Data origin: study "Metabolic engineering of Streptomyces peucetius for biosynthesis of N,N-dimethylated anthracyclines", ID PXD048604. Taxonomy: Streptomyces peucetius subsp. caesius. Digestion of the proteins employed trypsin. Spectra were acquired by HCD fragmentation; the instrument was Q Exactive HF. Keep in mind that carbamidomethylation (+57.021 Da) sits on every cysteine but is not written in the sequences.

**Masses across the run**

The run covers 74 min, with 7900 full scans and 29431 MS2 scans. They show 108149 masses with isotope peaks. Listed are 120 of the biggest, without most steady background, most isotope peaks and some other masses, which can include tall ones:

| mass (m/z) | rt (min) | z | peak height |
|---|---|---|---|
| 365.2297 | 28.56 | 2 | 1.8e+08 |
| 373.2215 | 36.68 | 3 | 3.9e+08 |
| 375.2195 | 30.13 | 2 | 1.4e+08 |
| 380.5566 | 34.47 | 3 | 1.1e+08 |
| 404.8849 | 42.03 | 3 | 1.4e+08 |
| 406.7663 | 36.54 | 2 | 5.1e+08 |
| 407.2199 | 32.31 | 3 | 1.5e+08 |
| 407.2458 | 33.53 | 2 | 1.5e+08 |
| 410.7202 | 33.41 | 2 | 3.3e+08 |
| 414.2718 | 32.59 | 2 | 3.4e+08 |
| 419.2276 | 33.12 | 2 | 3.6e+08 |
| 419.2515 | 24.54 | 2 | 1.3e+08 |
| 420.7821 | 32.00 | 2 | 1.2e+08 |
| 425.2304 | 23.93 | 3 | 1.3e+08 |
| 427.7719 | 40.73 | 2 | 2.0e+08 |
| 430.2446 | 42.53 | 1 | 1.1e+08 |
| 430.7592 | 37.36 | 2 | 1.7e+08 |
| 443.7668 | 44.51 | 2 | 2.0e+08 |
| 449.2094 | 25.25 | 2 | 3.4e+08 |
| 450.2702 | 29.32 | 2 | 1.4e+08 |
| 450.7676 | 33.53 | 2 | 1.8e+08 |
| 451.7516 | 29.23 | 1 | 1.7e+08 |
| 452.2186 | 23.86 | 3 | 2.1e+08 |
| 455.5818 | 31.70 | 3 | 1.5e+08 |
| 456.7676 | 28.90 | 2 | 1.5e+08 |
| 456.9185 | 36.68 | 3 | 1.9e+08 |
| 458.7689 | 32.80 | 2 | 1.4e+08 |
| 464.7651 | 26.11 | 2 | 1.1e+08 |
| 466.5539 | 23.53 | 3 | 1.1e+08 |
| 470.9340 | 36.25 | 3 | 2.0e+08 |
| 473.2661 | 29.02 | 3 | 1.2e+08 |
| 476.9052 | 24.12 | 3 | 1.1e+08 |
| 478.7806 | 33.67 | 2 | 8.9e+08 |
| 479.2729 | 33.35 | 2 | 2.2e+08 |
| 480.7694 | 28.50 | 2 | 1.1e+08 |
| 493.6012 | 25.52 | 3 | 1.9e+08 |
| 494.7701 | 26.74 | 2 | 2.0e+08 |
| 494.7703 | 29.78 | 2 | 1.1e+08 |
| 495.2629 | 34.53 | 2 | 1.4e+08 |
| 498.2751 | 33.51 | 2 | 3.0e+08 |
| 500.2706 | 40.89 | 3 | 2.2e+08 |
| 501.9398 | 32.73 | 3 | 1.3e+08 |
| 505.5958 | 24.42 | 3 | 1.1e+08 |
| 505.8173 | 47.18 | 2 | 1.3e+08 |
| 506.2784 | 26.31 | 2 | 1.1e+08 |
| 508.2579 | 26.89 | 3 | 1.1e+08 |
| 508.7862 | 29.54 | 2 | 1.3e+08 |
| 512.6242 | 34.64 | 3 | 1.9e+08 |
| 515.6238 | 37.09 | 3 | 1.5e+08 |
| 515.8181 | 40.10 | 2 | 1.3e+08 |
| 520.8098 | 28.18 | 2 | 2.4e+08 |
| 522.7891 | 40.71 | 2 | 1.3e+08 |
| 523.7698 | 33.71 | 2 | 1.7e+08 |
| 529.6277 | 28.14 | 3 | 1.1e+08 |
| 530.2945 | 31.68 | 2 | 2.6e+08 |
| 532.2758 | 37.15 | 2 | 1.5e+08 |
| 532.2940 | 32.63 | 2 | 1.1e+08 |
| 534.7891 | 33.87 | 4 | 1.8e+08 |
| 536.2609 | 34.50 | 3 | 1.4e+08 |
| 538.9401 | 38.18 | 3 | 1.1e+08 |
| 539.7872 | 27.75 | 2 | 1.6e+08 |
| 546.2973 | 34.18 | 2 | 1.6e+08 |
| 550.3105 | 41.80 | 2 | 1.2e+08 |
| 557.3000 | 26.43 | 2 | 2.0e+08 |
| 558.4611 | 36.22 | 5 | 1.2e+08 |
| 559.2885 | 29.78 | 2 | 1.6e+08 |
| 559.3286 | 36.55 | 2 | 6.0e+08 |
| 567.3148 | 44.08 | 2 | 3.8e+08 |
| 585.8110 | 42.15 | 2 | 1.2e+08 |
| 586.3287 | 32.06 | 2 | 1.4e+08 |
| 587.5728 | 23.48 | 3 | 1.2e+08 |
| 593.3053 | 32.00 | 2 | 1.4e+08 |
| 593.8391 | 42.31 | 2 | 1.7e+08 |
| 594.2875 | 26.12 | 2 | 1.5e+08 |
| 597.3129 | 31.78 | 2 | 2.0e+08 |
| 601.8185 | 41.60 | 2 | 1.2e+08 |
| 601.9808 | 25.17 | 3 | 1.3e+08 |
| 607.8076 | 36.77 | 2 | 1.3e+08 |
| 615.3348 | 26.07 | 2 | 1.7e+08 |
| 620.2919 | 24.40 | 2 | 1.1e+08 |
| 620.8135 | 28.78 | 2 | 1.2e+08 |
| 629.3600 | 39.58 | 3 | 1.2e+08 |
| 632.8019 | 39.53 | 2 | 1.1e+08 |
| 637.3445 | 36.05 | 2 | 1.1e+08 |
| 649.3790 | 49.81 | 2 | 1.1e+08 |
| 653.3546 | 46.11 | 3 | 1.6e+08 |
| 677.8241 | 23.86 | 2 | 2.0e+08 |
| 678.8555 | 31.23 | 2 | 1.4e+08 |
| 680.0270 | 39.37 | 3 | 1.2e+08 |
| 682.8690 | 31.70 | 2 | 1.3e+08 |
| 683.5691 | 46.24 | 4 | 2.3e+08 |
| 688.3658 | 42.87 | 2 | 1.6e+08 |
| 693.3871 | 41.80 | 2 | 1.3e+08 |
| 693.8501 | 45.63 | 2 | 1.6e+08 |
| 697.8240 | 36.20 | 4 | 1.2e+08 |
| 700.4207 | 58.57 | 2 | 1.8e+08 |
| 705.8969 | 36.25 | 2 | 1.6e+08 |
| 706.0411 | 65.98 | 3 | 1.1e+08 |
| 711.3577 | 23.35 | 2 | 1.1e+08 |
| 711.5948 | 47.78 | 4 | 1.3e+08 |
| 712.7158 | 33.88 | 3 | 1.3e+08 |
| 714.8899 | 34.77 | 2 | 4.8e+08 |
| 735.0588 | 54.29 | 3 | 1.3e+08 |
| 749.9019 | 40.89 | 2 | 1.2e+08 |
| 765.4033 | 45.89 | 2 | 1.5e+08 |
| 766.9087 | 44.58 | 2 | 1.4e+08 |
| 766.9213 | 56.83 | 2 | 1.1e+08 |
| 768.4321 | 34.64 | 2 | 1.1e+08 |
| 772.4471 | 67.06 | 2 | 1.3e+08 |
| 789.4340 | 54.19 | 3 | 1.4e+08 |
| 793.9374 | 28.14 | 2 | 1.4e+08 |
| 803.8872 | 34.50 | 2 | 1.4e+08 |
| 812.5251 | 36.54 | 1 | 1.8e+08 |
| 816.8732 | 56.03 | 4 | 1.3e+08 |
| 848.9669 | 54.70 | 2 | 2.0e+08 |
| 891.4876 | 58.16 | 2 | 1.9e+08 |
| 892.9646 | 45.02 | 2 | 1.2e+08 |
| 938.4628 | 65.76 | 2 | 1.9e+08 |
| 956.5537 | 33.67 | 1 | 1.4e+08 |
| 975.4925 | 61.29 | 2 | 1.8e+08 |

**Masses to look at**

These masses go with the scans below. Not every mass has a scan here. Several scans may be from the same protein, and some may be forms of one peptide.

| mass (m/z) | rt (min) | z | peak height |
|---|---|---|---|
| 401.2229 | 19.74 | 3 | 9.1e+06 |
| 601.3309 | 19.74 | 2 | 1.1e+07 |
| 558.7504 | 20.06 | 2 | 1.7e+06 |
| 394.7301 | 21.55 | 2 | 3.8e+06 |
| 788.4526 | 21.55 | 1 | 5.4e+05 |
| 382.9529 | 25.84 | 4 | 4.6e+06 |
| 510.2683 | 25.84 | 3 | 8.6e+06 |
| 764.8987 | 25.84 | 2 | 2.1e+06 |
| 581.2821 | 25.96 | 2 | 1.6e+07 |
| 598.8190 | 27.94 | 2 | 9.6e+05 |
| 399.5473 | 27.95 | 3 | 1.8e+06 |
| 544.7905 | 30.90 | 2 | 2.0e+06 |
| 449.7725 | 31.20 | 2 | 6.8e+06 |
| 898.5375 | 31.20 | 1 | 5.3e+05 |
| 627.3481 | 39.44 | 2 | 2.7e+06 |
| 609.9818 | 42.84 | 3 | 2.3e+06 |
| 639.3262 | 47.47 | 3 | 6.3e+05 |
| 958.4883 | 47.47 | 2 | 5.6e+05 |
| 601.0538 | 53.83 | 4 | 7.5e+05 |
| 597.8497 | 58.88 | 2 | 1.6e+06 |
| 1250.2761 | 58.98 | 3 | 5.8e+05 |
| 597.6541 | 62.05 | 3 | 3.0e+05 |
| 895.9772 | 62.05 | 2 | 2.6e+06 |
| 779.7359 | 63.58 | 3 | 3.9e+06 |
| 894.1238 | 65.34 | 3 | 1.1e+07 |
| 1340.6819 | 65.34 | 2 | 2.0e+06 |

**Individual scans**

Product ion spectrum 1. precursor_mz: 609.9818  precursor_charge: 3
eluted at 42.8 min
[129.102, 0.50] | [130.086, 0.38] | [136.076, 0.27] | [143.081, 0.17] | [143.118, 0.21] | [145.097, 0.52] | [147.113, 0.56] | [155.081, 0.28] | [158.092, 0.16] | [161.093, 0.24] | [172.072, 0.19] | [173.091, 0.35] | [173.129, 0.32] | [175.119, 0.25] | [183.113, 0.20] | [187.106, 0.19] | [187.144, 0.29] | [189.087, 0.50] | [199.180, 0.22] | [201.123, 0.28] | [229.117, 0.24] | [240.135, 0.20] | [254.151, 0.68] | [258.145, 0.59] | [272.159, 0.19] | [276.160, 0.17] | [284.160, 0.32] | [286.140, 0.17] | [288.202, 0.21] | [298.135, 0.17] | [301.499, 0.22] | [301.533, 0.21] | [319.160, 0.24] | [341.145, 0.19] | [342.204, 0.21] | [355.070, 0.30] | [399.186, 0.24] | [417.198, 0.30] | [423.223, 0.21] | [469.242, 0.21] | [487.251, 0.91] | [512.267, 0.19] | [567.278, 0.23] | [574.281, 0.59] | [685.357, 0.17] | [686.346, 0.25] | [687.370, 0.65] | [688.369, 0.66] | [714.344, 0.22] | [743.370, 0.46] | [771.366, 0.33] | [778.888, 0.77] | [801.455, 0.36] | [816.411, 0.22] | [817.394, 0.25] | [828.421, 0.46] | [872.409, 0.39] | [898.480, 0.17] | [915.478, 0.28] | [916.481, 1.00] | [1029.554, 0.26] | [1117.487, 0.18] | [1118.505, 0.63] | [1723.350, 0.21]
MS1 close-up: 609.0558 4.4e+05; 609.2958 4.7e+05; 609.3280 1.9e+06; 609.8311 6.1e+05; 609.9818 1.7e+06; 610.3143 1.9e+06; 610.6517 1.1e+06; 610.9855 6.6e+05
Peak labels:
- y1-H2O, 129.102
- y1-NH3, 130.086
- a2, 145.097
- y1, 147.113
- b2-H2O, 155.081
- b2, 173.091
- b3-H2O, 254.151
- y2-H2O, 258.145
- b3, 272.159
- y3, 423.223
- y5, 567.278
- y6, 714.344
- y14++, 743.370
- y7, 771.366
- y15++, 778.888
- y16++, 828.421
- y8, 872.409
Candidate peptides: {"ATVAGDRVSVTGFGSFEK": "99%"}
Probably co-isolated: STIDILSPAGDK (2+, m/z 608.83): b2 189.087, y3 319.160, b4 417.198, y5 487.251, y6 574.281, y7 687.370, y9 915.478

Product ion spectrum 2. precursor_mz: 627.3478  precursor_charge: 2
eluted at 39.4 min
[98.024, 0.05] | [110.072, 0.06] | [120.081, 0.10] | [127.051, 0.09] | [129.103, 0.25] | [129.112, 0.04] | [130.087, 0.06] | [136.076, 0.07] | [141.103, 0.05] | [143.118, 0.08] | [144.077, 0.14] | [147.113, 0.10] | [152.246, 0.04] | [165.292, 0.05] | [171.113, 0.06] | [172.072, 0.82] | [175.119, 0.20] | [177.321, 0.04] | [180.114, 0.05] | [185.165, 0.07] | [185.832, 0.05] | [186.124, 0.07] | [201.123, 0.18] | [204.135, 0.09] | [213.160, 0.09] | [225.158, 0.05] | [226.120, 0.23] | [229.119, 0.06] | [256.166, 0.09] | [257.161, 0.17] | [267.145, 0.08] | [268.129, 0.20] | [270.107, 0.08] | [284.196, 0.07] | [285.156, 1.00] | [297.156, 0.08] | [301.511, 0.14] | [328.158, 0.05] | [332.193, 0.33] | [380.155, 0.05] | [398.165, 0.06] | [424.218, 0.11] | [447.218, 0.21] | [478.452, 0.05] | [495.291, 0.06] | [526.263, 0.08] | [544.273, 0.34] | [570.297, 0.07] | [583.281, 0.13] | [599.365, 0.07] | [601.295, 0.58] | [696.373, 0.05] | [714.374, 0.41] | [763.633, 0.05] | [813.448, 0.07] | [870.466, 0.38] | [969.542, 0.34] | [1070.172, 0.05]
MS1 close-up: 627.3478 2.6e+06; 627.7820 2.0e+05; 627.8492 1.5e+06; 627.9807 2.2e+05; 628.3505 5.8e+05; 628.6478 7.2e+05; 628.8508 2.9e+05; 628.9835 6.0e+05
Peak labels:
- y1-H2O, 129.103
- y1-NH3, 130.087
- internal GI-CO, 143.118
- a2, 144.077
- y1, 147.113
- internal GI, 171.113
- b2, 172.072
- internal IV-CO, 185.165
- y2-H2O, 186.124
- y2, 204.135
- internal IV, 213.160
- internal VGV, 256.166
- a3, 257.161
- b3-H2O, 267.145
- b3-NH3, 268.129
- internal GPN[Deamidated], 270.107
- b3, 285.156
- y4, 332.193
- internal PN[Deamidated]GAG, 398.165
- b5-NH3, 424.218
- y5, 447.218
- y6, 544.273
- y7, 601.295
- y8, 714.374
- y9, 813.448
- y10, 870.466
- y11, 969.542
Candidate peptides: {"NGIVGVIGPN[Deamidated]GAGK": "99%"}

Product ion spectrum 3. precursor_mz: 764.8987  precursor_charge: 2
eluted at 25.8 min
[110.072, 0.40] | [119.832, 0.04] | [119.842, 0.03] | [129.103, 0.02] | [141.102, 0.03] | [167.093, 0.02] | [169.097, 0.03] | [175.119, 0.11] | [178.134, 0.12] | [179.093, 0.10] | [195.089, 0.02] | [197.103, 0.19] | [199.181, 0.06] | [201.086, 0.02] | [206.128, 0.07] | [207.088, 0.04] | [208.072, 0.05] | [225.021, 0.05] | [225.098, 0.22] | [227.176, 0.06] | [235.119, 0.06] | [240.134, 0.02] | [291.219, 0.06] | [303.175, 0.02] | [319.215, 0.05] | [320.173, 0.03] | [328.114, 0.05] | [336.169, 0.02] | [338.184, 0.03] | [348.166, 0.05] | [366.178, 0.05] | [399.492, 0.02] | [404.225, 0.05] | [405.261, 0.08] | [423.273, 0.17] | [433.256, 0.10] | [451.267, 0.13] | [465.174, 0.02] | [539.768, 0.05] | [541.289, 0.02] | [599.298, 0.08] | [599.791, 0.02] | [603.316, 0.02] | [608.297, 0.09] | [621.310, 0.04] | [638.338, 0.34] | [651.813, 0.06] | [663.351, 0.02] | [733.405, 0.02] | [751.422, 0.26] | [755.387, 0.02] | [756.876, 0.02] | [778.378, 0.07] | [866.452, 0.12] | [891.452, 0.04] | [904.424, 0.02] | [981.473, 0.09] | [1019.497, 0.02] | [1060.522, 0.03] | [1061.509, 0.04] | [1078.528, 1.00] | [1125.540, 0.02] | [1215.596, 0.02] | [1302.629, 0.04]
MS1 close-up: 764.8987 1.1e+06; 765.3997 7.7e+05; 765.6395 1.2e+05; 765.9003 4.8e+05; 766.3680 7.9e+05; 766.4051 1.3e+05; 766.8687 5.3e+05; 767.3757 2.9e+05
Peak labels:
- imm. H, 110.072
- y1, 175.119
- internal SH-CO, 197.103
- a2, 199.181
- internal SH-H2O, 207.088
- internal SH, 225.098
- b2, 227.176
- internal HP, 235.119
- y2, 303.175
- internal LSH-H2O, 320.173
- internal PDD, 328.114
- internal PHT, 336.169
- internal LSH, 338.184
- y3, 404.225
- a4, 423.273
- b4-H2O, 433.256
- b4, 451.267
- internal HPDD, 465.174
- y9++, 539.768
- y4, 541.289
- y10-H2O++, 599.298
- y10-NH3++, 599.791
- y10++, 608.297
- y5-NH3, 621.310
- y5, 638.338
- y11++, 651.813
- b6, 663.351
- y6-H2O, 733.405
- y6, 751.422
- b7, 778.378
- y7, 866.452
- b8, 891.452
- y8, 981.473
- y9-H2O, 1060.522
- y9-NH3, 1061.509
- y9, 1078.528
- y10, 1215.596
- y11, 1302.629
Candidate peptides: {"LLSHPDDIPHTQR": "99%"}

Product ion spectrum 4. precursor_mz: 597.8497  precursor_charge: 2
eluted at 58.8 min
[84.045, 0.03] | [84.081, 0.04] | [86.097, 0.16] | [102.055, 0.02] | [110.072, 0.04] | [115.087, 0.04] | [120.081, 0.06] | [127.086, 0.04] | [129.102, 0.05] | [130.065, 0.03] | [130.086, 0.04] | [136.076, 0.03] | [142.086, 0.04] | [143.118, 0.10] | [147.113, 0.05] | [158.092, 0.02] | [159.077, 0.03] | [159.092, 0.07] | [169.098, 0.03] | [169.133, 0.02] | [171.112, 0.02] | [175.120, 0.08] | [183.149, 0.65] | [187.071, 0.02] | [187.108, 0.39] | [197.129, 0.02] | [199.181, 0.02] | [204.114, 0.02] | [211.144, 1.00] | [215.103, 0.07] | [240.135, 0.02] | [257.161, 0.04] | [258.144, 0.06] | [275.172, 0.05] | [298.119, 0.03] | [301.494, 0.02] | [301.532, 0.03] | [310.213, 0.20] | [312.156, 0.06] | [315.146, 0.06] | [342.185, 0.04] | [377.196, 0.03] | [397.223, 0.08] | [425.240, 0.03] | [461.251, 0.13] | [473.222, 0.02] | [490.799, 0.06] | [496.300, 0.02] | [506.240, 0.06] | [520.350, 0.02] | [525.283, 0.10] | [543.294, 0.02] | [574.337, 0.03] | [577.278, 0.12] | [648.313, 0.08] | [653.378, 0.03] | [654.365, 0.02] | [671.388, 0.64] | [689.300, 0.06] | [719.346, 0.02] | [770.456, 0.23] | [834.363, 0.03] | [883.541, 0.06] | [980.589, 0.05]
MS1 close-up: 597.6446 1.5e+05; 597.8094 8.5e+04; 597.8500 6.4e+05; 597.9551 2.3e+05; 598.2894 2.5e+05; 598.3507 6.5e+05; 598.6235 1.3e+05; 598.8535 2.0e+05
Peak labels:
- imm. Q-NH3, 84.045
- imm. K-NH3, 84.081
- imm. L/I, 86.097
- y1-H2O, 129.102
- y1-NH3, 130.086
- y1, 147.113
- imm. W, 159.092
- a2, 187.108
- b2, 215.103
- y2-H2O, 257.161
- y2-NH3, 258.144
- y2, 275.172
- internal VPL, 310.213
- b3, 312.156
- internal PLW, 397.223
- b4, 425.240
- y3, 461.251
- y8++, 490.799
- internal PLVPL, 520.350
- internal PLWQ, 525.283
- y4, 574.337
- y5-NH3, 654.365
- y5, 671.388
- y6, 770.456
- y7, 883.541
- y8, 980.589
Candidate peptides: {"DVPLVPLWQK": "99%"}

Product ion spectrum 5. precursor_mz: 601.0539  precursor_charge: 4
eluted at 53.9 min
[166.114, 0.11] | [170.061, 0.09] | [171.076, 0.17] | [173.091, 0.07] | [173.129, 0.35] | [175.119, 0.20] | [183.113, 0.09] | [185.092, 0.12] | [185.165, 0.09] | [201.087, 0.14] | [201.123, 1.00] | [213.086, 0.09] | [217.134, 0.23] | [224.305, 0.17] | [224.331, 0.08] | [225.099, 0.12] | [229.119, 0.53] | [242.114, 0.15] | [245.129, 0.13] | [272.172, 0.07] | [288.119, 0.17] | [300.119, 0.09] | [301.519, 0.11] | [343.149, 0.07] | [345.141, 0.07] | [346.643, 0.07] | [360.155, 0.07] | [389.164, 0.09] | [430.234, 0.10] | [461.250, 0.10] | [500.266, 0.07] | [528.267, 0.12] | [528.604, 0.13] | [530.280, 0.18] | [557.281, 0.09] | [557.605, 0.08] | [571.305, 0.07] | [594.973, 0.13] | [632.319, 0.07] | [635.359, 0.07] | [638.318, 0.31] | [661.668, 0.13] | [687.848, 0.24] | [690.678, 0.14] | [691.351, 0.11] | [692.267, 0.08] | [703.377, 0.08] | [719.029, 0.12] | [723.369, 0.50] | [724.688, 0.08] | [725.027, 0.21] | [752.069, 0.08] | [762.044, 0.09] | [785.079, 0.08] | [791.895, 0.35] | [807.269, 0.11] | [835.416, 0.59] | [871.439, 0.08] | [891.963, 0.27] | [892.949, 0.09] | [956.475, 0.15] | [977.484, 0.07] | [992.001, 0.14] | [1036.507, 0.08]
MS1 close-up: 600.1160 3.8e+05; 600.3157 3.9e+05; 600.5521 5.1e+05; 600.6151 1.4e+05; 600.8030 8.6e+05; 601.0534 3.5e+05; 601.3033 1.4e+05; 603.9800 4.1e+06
Peak labels:
- internal AT, 173.091
- y1, 175.119
- internal AE, 201.087
- a2, 201.123
- internal SH, 225.099
- b2, 229.119
- internal SAE, 288.119
- internal ETSA, 389.164
- y8++, 430.234
- y5, 461.250
- y15+++, 528.267
- y15+++ isotope, 528.604
- y10++, 530.280
- y16+++, 557.281
- y17+++, 594.973
- y12++, 638.318
- y19+++, 661.668
- y13++, 687.848
- y20+++, 690.678
- y7, 703.377
- y14++, 723.369
- y15++, 791.895
- y16++, 835.416
- y17++, 891.963
- y18++, 956.475
- y19++, 992.001
Candidate peptides: {"VETSAELSHAVSEAERELGATGR selected as M+2": "99%"}

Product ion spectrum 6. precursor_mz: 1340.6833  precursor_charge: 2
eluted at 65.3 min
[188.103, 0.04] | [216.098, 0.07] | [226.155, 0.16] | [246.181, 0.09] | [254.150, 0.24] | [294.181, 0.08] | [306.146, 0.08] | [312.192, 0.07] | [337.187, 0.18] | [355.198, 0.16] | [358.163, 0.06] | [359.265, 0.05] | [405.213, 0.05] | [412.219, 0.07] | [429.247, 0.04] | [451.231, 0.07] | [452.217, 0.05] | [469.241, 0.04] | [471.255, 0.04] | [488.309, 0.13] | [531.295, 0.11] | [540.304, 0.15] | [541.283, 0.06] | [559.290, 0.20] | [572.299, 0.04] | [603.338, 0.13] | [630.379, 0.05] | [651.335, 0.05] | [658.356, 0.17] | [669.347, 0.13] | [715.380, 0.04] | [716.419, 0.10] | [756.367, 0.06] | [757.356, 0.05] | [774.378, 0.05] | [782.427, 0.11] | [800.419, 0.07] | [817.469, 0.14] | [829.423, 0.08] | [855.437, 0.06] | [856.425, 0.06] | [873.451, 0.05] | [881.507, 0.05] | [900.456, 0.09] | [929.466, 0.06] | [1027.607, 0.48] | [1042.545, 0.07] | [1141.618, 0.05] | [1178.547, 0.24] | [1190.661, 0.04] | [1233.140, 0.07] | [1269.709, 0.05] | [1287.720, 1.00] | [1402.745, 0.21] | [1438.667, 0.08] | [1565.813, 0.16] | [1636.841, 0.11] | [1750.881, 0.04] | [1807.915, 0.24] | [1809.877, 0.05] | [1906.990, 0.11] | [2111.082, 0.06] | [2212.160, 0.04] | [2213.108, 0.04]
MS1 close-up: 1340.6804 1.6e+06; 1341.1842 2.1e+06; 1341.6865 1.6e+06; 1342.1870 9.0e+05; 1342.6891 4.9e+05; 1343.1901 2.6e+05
Peak labels:
- a2, 188.103
- b2, 216.098
- y2, 246.181
- internal PGV, 254.150
- internal PLT-H2O, 294.181
- internal TGF, 306.146
- internal PLT, 312.192
- internal TPGV, 355.198
- internal LDE, 358.163
- y3, 359.265
- internal VTGF, 405.213
- internal PGVTG, 412.219
- b5-H2O, 451.231
- b5-NH3, 452.217
- b5, 469.241
- y4, 488.309
- internal PLTLD, 540.304
- internal PGVTGF, 559.290
- y5, 603.338
- internal PLTLDE, 669.347
- y6, 716.419
- b8-H2O, 756.367
- b8-NH3, 757.356
- b8, 774.378
- y7, 817.469
- b9-H2O, 855.437
- b9-NH3, 856.425
- b9, 873.451
- y9, 1027.607
- y10, 1190.661
- y23++, 1233.140
- y11-H2O, 1269.709
- y11, 1287.720
- y12, 1402.745
- y13, 1565.813
- y14, 1636.841
- y15, 1750.881
- y16, 1807.915
- y17, 1906.990
- y19, 2111.082
Candidate peptides: {"NTPGVTGFVGNAYDPYPLTLDEIVK": "99%"}

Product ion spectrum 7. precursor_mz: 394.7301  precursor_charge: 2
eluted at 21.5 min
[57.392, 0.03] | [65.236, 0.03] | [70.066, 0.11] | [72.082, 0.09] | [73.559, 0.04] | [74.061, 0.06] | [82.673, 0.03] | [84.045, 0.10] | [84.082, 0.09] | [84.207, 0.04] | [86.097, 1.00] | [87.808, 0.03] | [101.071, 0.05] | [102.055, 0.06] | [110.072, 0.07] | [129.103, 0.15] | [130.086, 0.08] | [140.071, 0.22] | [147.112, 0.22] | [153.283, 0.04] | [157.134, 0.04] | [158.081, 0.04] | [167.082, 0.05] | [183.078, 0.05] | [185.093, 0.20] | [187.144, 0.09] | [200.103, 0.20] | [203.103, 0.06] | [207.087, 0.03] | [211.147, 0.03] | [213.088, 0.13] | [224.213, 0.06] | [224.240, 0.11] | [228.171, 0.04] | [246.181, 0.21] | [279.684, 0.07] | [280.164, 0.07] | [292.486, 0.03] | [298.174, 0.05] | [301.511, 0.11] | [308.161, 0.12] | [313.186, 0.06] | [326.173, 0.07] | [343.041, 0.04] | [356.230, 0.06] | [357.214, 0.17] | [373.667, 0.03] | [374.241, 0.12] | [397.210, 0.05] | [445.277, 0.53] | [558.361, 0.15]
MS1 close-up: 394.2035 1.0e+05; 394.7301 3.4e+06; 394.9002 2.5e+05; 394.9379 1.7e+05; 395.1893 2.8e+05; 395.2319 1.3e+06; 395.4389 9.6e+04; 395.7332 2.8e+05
Peak labels:
- imm. V, 72.082
- imm. T, 74.061
- imm. E-H2O, 84.045
- imm. K-NH3, 84.082
- imm. L/I, 86.097
- imm. Q, 101.071
- a1, 102.055
- y1-H2O, 129.103
- y1-NH3, 130.086
- y1, 147.112
- internal AQ, 200.103
- a2, 203.103
- b2-H2O, 213.088
- y2-H2O, 228.171
- y2, 246.181
- y5++, 279.684
- internal IAQ, 313.186
- b3-H2O, 326.173
- y3-H2O, 356.230
- y3-NH3, 357.214
- y3, 374.241
- b4-H2O, 397.210
- y4, 445.277
- y5, 558.361
Candidate peptides: {"ETIAQVK": "99%"}

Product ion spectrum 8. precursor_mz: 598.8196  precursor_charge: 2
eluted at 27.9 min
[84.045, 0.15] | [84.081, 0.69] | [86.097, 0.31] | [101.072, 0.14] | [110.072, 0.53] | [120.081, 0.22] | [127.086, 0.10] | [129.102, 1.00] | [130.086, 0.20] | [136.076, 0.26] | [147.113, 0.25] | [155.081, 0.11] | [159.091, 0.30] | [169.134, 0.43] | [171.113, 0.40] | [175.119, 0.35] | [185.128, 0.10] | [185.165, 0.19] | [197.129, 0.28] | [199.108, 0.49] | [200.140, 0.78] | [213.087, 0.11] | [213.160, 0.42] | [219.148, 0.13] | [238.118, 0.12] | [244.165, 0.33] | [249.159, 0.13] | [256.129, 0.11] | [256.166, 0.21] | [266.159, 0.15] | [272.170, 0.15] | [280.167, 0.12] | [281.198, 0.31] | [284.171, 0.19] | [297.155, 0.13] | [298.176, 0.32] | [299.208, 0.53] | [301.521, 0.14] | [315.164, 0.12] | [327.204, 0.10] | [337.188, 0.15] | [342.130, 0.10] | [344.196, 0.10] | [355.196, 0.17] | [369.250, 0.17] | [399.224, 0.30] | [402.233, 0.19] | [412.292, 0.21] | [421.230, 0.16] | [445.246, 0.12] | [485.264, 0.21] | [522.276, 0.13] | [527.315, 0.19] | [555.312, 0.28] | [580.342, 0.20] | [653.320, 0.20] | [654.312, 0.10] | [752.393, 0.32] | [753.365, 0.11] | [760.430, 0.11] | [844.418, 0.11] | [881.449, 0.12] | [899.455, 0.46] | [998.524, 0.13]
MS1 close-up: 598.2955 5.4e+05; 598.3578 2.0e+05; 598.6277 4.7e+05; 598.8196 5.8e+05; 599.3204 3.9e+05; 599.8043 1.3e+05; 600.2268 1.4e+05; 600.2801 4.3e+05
Peak labels:
- imm. K-NH3, 84.081
- imm. H, 110.072
- imm. F, 120.081
- y1-H2O, 129.102
- y1-NH3, 130.086
- y1, 147.113
- a2, 171.113
- b2, 199.108
- y2-H2O, 266.159
- b3-H2O, 280.167
- y2, 284.171
- b3, 298.176
- internal PVF, 344.196
- y3, 421.230
- b4, 445.246
- y4, 522.276
- y5, 653.320
- y6, 752.393
- y7-H2O, 881.449
- y7, 899.455
- y8, 998.524
Candidate peptides: {"TPVFVMTHHK": "99%"}

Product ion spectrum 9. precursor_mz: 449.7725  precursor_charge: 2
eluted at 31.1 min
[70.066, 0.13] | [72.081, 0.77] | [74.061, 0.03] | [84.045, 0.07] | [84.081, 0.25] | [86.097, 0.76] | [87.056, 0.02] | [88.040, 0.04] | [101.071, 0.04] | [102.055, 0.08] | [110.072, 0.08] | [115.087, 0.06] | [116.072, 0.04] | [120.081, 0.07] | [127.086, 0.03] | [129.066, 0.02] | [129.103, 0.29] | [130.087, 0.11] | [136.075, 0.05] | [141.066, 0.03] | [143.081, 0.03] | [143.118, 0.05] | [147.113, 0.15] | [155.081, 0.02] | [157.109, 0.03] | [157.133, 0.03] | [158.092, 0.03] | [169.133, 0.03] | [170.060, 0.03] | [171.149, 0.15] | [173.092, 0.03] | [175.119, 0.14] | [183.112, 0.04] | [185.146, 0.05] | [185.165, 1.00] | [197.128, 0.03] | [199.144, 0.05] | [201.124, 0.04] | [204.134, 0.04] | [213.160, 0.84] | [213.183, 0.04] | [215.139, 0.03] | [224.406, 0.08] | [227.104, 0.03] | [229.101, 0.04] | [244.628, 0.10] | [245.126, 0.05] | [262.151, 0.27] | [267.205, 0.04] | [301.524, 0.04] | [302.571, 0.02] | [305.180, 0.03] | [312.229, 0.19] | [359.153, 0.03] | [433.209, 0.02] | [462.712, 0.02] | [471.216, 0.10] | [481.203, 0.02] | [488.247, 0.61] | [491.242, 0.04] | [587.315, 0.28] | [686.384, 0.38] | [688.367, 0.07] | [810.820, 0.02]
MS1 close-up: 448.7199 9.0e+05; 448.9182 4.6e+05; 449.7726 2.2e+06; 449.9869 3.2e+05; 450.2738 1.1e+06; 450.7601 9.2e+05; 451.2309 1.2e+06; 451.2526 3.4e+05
Peak labels:
- imm. P, 70.066
- imm. V, 72.081
- imm. E-H2O, 84.045
- imm. L/I, 86.097
- imm. E, 102.055
- y1-H2O, 157.109
- y1-NH3, 158.092
- internal VP-CO, 169.133
- internal VV-CO, 171.149
- y1, 175.119
- a2, 185.165
- internal VP, 197.128
- internal VV, 199.144
- b2, 213.160
- internal PE, 227.104
- y4++, 244.628
- y2-NH3, 245.126
- y2, 262.151
- b3, 312.229
- y4-NH3, 471.216
- y4, 488.247
- y5, 587.315
- y6, 686.384
Candidate peptides: {"VLVVPESR": "99%"}

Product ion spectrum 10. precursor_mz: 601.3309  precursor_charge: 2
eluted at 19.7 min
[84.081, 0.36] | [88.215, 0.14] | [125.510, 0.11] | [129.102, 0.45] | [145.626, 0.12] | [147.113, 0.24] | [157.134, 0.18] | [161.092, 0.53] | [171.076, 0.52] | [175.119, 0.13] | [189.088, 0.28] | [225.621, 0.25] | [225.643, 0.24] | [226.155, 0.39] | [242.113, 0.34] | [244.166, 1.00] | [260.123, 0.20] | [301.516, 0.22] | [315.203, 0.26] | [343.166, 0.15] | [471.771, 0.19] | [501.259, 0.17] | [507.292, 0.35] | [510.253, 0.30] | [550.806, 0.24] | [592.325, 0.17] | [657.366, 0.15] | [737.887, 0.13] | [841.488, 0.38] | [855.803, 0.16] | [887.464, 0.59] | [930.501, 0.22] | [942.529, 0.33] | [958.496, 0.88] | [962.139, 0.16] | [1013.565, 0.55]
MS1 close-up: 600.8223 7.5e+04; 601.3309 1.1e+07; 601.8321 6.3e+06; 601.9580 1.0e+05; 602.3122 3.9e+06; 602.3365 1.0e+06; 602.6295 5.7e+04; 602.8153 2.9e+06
Peak labels:
- imm. K-NH3, 84.081
- y1-H2O, 129.102
- y1, 147.113
- a2, 161.092
- b2-H2O, 171.076
- b2, 189.088
- y2-H2O, 226.155
- b3-H2O, 242.113
- y2, 244.166
- b3, 260.123
- y3, 315.203
- b4-H2O, 343.166
- y9++, 471.771
- y5, 501.259
- y10++, 507.292
- y11++, 550.806
- p-H2O++, 592.325
- y6, 657.366
- y8, 841.488
- b9, 887.464
- a10, 930.501
- y9, 942.529
- b10, 958.496
- y10, 1013.565
Candidate peptides: {"TSATAIRGEAPK": "99%"}

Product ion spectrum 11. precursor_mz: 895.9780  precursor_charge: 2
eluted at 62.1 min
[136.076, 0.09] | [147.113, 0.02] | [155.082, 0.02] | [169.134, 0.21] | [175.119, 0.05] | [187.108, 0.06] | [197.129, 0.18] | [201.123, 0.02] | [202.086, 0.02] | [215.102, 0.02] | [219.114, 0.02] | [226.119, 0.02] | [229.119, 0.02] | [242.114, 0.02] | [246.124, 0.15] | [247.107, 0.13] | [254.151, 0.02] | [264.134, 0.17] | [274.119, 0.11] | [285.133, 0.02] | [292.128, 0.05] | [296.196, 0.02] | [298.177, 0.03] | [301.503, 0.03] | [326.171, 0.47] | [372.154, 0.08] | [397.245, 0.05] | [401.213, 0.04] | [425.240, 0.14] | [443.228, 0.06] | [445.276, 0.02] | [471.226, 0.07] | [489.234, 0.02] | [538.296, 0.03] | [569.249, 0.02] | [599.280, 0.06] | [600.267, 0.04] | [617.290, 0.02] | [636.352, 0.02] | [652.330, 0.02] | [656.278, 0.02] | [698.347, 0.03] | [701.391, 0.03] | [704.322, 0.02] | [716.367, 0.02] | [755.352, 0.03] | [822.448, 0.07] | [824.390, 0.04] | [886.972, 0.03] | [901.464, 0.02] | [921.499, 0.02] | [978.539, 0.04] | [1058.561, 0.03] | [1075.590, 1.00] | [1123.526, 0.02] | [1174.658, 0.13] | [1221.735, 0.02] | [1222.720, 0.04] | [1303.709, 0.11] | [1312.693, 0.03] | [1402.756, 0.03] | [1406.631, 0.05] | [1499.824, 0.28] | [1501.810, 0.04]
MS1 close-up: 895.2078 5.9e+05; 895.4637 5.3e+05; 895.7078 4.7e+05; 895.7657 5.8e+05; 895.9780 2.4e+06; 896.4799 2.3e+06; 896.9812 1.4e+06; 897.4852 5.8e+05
Peak labels:
- imm. Y, 136.076
- internal PG, 155.082
- internal PV-CO, 169.134
- y1, 175.119
- internal VS, 187.108
- internal PV, 197.129
- internal VE-CO, 201.123
- internal VE, 229.119
- internal VPG, 254.151
- a2, 264.134
- b2-H2O, 274.119
- b2, 292.128
- internal PVE, 326.171
- b3-NH3, 372.154
- internal PVEV, 425.240
- b4-NH3, 471.226
- internal YPVE, 489.234
- y10++, 538.296
- b5-H2O, 599.280
- b5-NH3, 600.267
- b5, 617.290
- y5, 636.352
- b6-H2O, 698.347
- b6, 716.367
- y7, 822.448
- p-H2O++, 886.972
- y8, 921.499
- y9, 978.539
- y10-NH3, 1058.561
- y10, 1075.590
- y11, 1174.658
- y12, 1303.709
- y13, 1402.756
- y14, 1499.824
Candidate peptides: {"QYPVEVPGVSVSNFLR": "99%"}

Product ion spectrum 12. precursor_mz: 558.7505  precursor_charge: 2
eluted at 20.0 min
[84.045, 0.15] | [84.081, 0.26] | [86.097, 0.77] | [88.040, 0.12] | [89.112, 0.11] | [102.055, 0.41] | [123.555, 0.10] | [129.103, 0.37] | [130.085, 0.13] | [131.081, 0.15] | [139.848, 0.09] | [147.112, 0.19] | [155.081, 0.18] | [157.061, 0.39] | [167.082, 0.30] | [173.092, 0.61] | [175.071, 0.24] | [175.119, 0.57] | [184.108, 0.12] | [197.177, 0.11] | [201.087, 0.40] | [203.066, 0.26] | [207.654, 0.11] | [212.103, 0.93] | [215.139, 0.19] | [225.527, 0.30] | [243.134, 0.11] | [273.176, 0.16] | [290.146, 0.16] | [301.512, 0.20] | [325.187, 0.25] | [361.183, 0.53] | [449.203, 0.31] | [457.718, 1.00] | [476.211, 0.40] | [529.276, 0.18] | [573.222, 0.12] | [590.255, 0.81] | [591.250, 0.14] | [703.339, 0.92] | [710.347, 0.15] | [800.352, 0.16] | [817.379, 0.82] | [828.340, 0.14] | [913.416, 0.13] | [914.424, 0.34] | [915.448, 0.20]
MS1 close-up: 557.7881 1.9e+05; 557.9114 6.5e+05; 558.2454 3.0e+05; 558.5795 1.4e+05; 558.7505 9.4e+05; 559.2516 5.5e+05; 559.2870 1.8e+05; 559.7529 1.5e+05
Peak labels:
- imm. L/I, 86.097
- imm. D, 88.040
- a2, 175.071
- y1, 175.119
- internal PN-CO, 184.108
- b2, 203.066
- internal PN, 212.103
- y2, 290.146
- internal PNL, 325.187
- y3, 361.183
- y8-NH3++, 449.203
- y8++, 457.718
- y4, 476.211
- y5-NH3, 573.222
- y5, 590.255
- y6, 703.339
- y7-NH3, 800.352
- y7, 817.379
- y8, 914.424
Candidate peptides: {"SDPNLNDADR": "99%"}

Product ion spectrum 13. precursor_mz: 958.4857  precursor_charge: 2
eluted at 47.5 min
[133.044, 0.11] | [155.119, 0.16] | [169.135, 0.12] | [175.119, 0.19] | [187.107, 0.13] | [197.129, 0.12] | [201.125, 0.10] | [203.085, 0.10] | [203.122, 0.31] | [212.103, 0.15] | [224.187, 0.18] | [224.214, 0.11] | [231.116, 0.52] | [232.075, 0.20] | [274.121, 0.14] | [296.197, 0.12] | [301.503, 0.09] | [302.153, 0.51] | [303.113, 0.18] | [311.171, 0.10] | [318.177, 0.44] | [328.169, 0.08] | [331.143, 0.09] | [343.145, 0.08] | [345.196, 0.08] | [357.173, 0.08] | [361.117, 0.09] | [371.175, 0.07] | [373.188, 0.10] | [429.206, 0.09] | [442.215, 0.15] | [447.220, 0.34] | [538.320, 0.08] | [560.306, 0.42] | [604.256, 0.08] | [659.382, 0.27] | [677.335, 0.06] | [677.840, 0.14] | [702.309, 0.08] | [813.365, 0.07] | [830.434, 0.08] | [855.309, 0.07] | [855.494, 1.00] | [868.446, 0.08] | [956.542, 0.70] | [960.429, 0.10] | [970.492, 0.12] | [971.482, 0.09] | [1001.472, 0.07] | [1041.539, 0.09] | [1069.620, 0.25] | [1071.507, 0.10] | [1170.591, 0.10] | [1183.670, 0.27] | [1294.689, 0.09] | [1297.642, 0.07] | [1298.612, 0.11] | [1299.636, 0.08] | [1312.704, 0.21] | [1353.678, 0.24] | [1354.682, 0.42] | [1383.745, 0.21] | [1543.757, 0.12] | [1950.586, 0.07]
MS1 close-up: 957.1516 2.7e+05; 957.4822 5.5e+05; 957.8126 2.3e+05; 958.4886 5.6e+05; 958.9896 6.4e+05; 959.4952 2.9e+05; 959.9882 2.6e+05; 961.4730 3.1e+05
Peak labels:
- imm. C(cam), 133.044
- internal PV-CO, 169.135
- y2-NH3, 187.107
- internal PV, 197.129
- internal MA, 203.085
- a2, 203.122
- b2, 231.116
- internal AC, 232.075
- internal MAA, 274.121
- internal PVV, 296.197
- b3, 302.153
- internal AAC, 303.113
- y4, 318.177
- a4, 345.196
- internal CAE, 361.117
- b4, 373.188
- y5-H2O, 429.206
- y5, 447.220
- internal PVVIE, 538.320
- y6, 560.306
- b6, 604.256
- y9, 855.494
- y10, 956.542
- b9, 960.429
- y11, 1069.620
- y12, 1183.670
- y13-H2O, 1294.689
- y13, 1312.704
- y14, 1383.745
Candidate peptides: {"VMAACAENLTPVVIEGGGK": "99%"}

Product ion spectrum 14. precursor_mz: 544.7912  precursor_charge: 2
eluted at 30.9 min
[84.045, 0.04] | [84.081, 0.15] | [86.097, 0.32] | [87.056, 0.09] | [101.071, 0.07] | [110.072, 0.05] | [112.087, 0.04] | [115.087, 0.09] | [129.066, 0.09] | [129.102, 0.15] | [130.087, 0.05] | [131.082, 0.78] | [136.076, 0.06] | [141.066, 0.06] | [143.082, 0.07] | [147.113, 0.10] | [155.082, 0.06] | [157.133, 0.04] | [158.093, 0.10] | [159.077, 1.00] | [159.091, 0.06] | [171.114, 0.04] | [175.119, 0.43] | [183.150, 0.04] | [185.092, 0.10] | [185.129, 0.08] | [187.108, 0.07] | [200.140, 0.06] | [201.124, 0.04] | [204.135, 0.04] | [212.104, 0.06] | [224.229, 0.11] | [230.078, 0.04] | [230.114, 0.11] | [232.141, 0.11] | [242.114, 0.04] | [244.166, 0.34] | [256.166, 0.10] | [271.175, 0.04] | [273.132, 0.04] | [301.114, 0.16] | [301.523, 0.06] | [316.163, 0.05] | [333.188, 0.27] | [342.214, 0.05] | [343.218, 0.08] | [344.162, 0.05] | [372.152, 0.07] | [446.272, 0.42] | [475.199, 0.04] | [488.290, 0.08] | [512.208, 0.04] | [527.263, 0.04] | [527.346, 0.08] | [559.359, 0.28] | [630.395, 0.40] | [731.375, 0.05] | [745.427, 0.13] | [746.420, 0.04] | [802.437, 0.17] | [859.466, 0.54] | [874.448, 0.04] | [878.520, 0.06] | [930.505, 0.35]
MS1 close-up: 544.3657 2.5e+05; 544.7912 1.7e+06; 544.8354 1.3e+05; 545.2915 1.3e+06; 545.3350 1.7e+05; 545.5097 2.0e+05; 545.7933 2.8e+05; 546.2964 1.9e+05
Peak labels:
- imm. L/I, 86.097
- internal AG-CO, 101.071
- imm. R-NH3, 112.087
- internal AA-CO, 115.087
- internal AG, 129.066
- a2, 131.082
- b2-H2O, 141.066
- internal AA, 143.082
- internal AL-CO, 157.133
- y1-NH3, 158.093
- b2, 159.077
- y1, 175.119
- internal AL, 185.129
- b3-H2O, 212.104
- internal GGD, 230.078
- b3, 230.114
- y2, 232.141
- internal AGGD, 301.114
- y3-NH3, 316.163
- y3, 333.188
- b5, 344.162
- y4, 446.272
- b7-H2O, 512.208
- y5, 559.359
- y6, 630.395
- y7, 745.427
- y8, 802.437
- y9, 859.466
- y10, 930.505
Candidate peptides: {"SAAGGDALLTGR": "99%"}

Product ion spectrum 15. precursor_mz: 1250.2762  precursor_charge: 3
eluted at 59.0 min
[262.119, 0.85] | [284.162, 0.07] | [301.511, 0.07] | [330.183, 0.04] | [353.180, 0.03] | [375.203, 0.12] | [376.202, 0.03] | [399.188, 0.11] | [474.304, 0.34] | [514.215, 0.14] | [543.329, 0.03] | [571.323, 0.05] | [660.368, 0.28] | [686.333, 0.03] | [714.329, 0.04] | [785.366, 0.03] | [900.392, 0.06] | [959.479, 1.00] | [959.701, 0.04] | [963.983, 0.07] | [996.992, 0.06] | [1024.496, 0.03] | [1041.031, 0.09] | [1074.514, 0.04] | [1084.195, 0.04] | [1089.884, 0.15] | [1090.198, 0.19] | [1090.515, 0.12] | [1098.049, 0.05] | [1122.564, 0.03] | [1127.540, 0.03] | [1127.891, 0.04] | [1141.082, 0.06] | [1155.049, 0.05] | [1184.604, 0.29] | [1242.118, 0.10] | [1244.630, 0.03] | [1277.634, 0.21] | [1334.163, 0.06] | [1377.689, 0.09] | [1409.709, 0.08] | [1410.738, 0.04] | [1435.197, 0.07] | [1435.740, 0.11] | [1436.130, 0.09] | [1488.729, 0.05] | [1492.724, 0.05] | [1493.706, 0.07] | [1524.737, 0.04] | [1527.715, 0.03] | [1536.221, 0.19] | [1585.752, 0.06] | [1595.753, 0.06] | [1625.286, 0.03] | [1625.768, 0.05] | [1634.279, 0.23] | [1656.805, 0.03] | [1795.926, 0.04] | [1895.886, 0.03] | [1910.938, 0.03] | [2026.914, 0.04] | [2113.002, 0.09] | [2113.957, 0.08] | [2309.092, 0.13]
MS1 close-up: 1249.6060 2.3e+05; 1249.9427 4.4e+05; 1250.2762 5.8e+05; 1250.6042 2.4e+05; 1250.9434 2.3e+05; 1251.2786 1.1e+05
Peak labels: -
Candidate peptides: none found

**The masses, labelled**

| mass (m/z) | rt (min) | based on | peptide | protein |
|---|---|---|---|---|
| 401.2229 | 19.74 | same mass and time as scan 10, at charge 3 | TSATAIRGEAPK | sufC |
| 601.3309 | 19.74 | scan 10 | TSATAIRGEAPK | sufC |
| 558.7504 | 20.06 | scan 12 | SDPNLNDADR | nusG |
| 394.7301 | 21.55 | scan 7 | ETIAQVK | - |
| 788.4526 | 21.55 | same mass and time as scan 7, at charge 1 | ETIAQVK | - |
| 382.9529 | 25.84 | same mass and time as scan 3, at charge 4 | LLSHPDDIPHTQR | - |
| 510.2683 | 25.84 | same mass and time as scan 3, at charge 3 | LLSHPDDIPHTQR | - |
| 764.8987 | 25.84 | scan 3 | LLSHPDDIPHTQR | - |
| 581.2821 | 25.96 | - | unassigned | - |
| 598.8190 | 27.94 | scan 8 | TPVFVMTHHK | - |
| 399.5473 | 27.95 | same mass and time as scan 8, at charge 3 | TPVFVMTHHK | - |
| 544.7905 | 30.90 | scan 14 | SAAGGDALLTGR | - |
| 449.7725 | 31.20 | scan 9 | VLVVPESR | - |
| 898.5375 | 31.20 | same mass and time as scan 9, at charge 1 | VLVVPESR | - |
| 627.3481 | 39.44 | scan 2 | NGIVGVIGPN[Deamidated]GAGK | - |
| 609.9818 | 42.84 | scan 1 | ATVAGDRVSVTGFGSFEK | HU family DNA-binding protein (A0ABY6ICN1) |
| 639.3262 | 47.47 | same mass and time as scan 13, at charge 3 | VMAACAENLTPVVIEGGGK | - |
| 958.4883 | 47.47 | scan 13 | VMAACAENLTPVVIEGGGK | - |
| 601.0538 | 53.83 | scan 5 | VETSAELSHAVSEAERELGATGR selected as M+2 | - |
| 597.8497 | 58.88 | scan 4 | DVPLVPLWQK | - |
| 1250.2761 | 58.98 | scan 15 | unassigned | - |
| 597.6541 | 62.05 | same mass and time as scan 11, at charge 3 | QYPVEVPGVSVSNFLR | sufC |
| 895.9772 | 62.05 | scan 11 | QYPVEVPGVSVSNFLR | sufC |
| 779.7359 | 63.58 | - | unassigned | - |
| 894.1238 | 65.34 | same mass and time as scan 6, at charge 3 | NTPGVTGFVGNAYDPYPLTLDEIVK | nusG |
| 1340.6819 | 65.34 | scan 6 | NTPGVTGFVGNAYDPYPLTLDEIVK | nusG |

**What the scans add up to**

- Scans 6 and 12: 2 peptides of Transcription termination/antitermination protein NusG (nusG, A0ABY6IDK1). These scans cover residues 2-11 and 180-204 of its 291 residues.
- Scans 10 and 11: 2 peptides of Fe-S cluster assembly ATPase SufC (sufC, A0ABY6I3L4). These scans cover residues 91-118 of its 254 residues.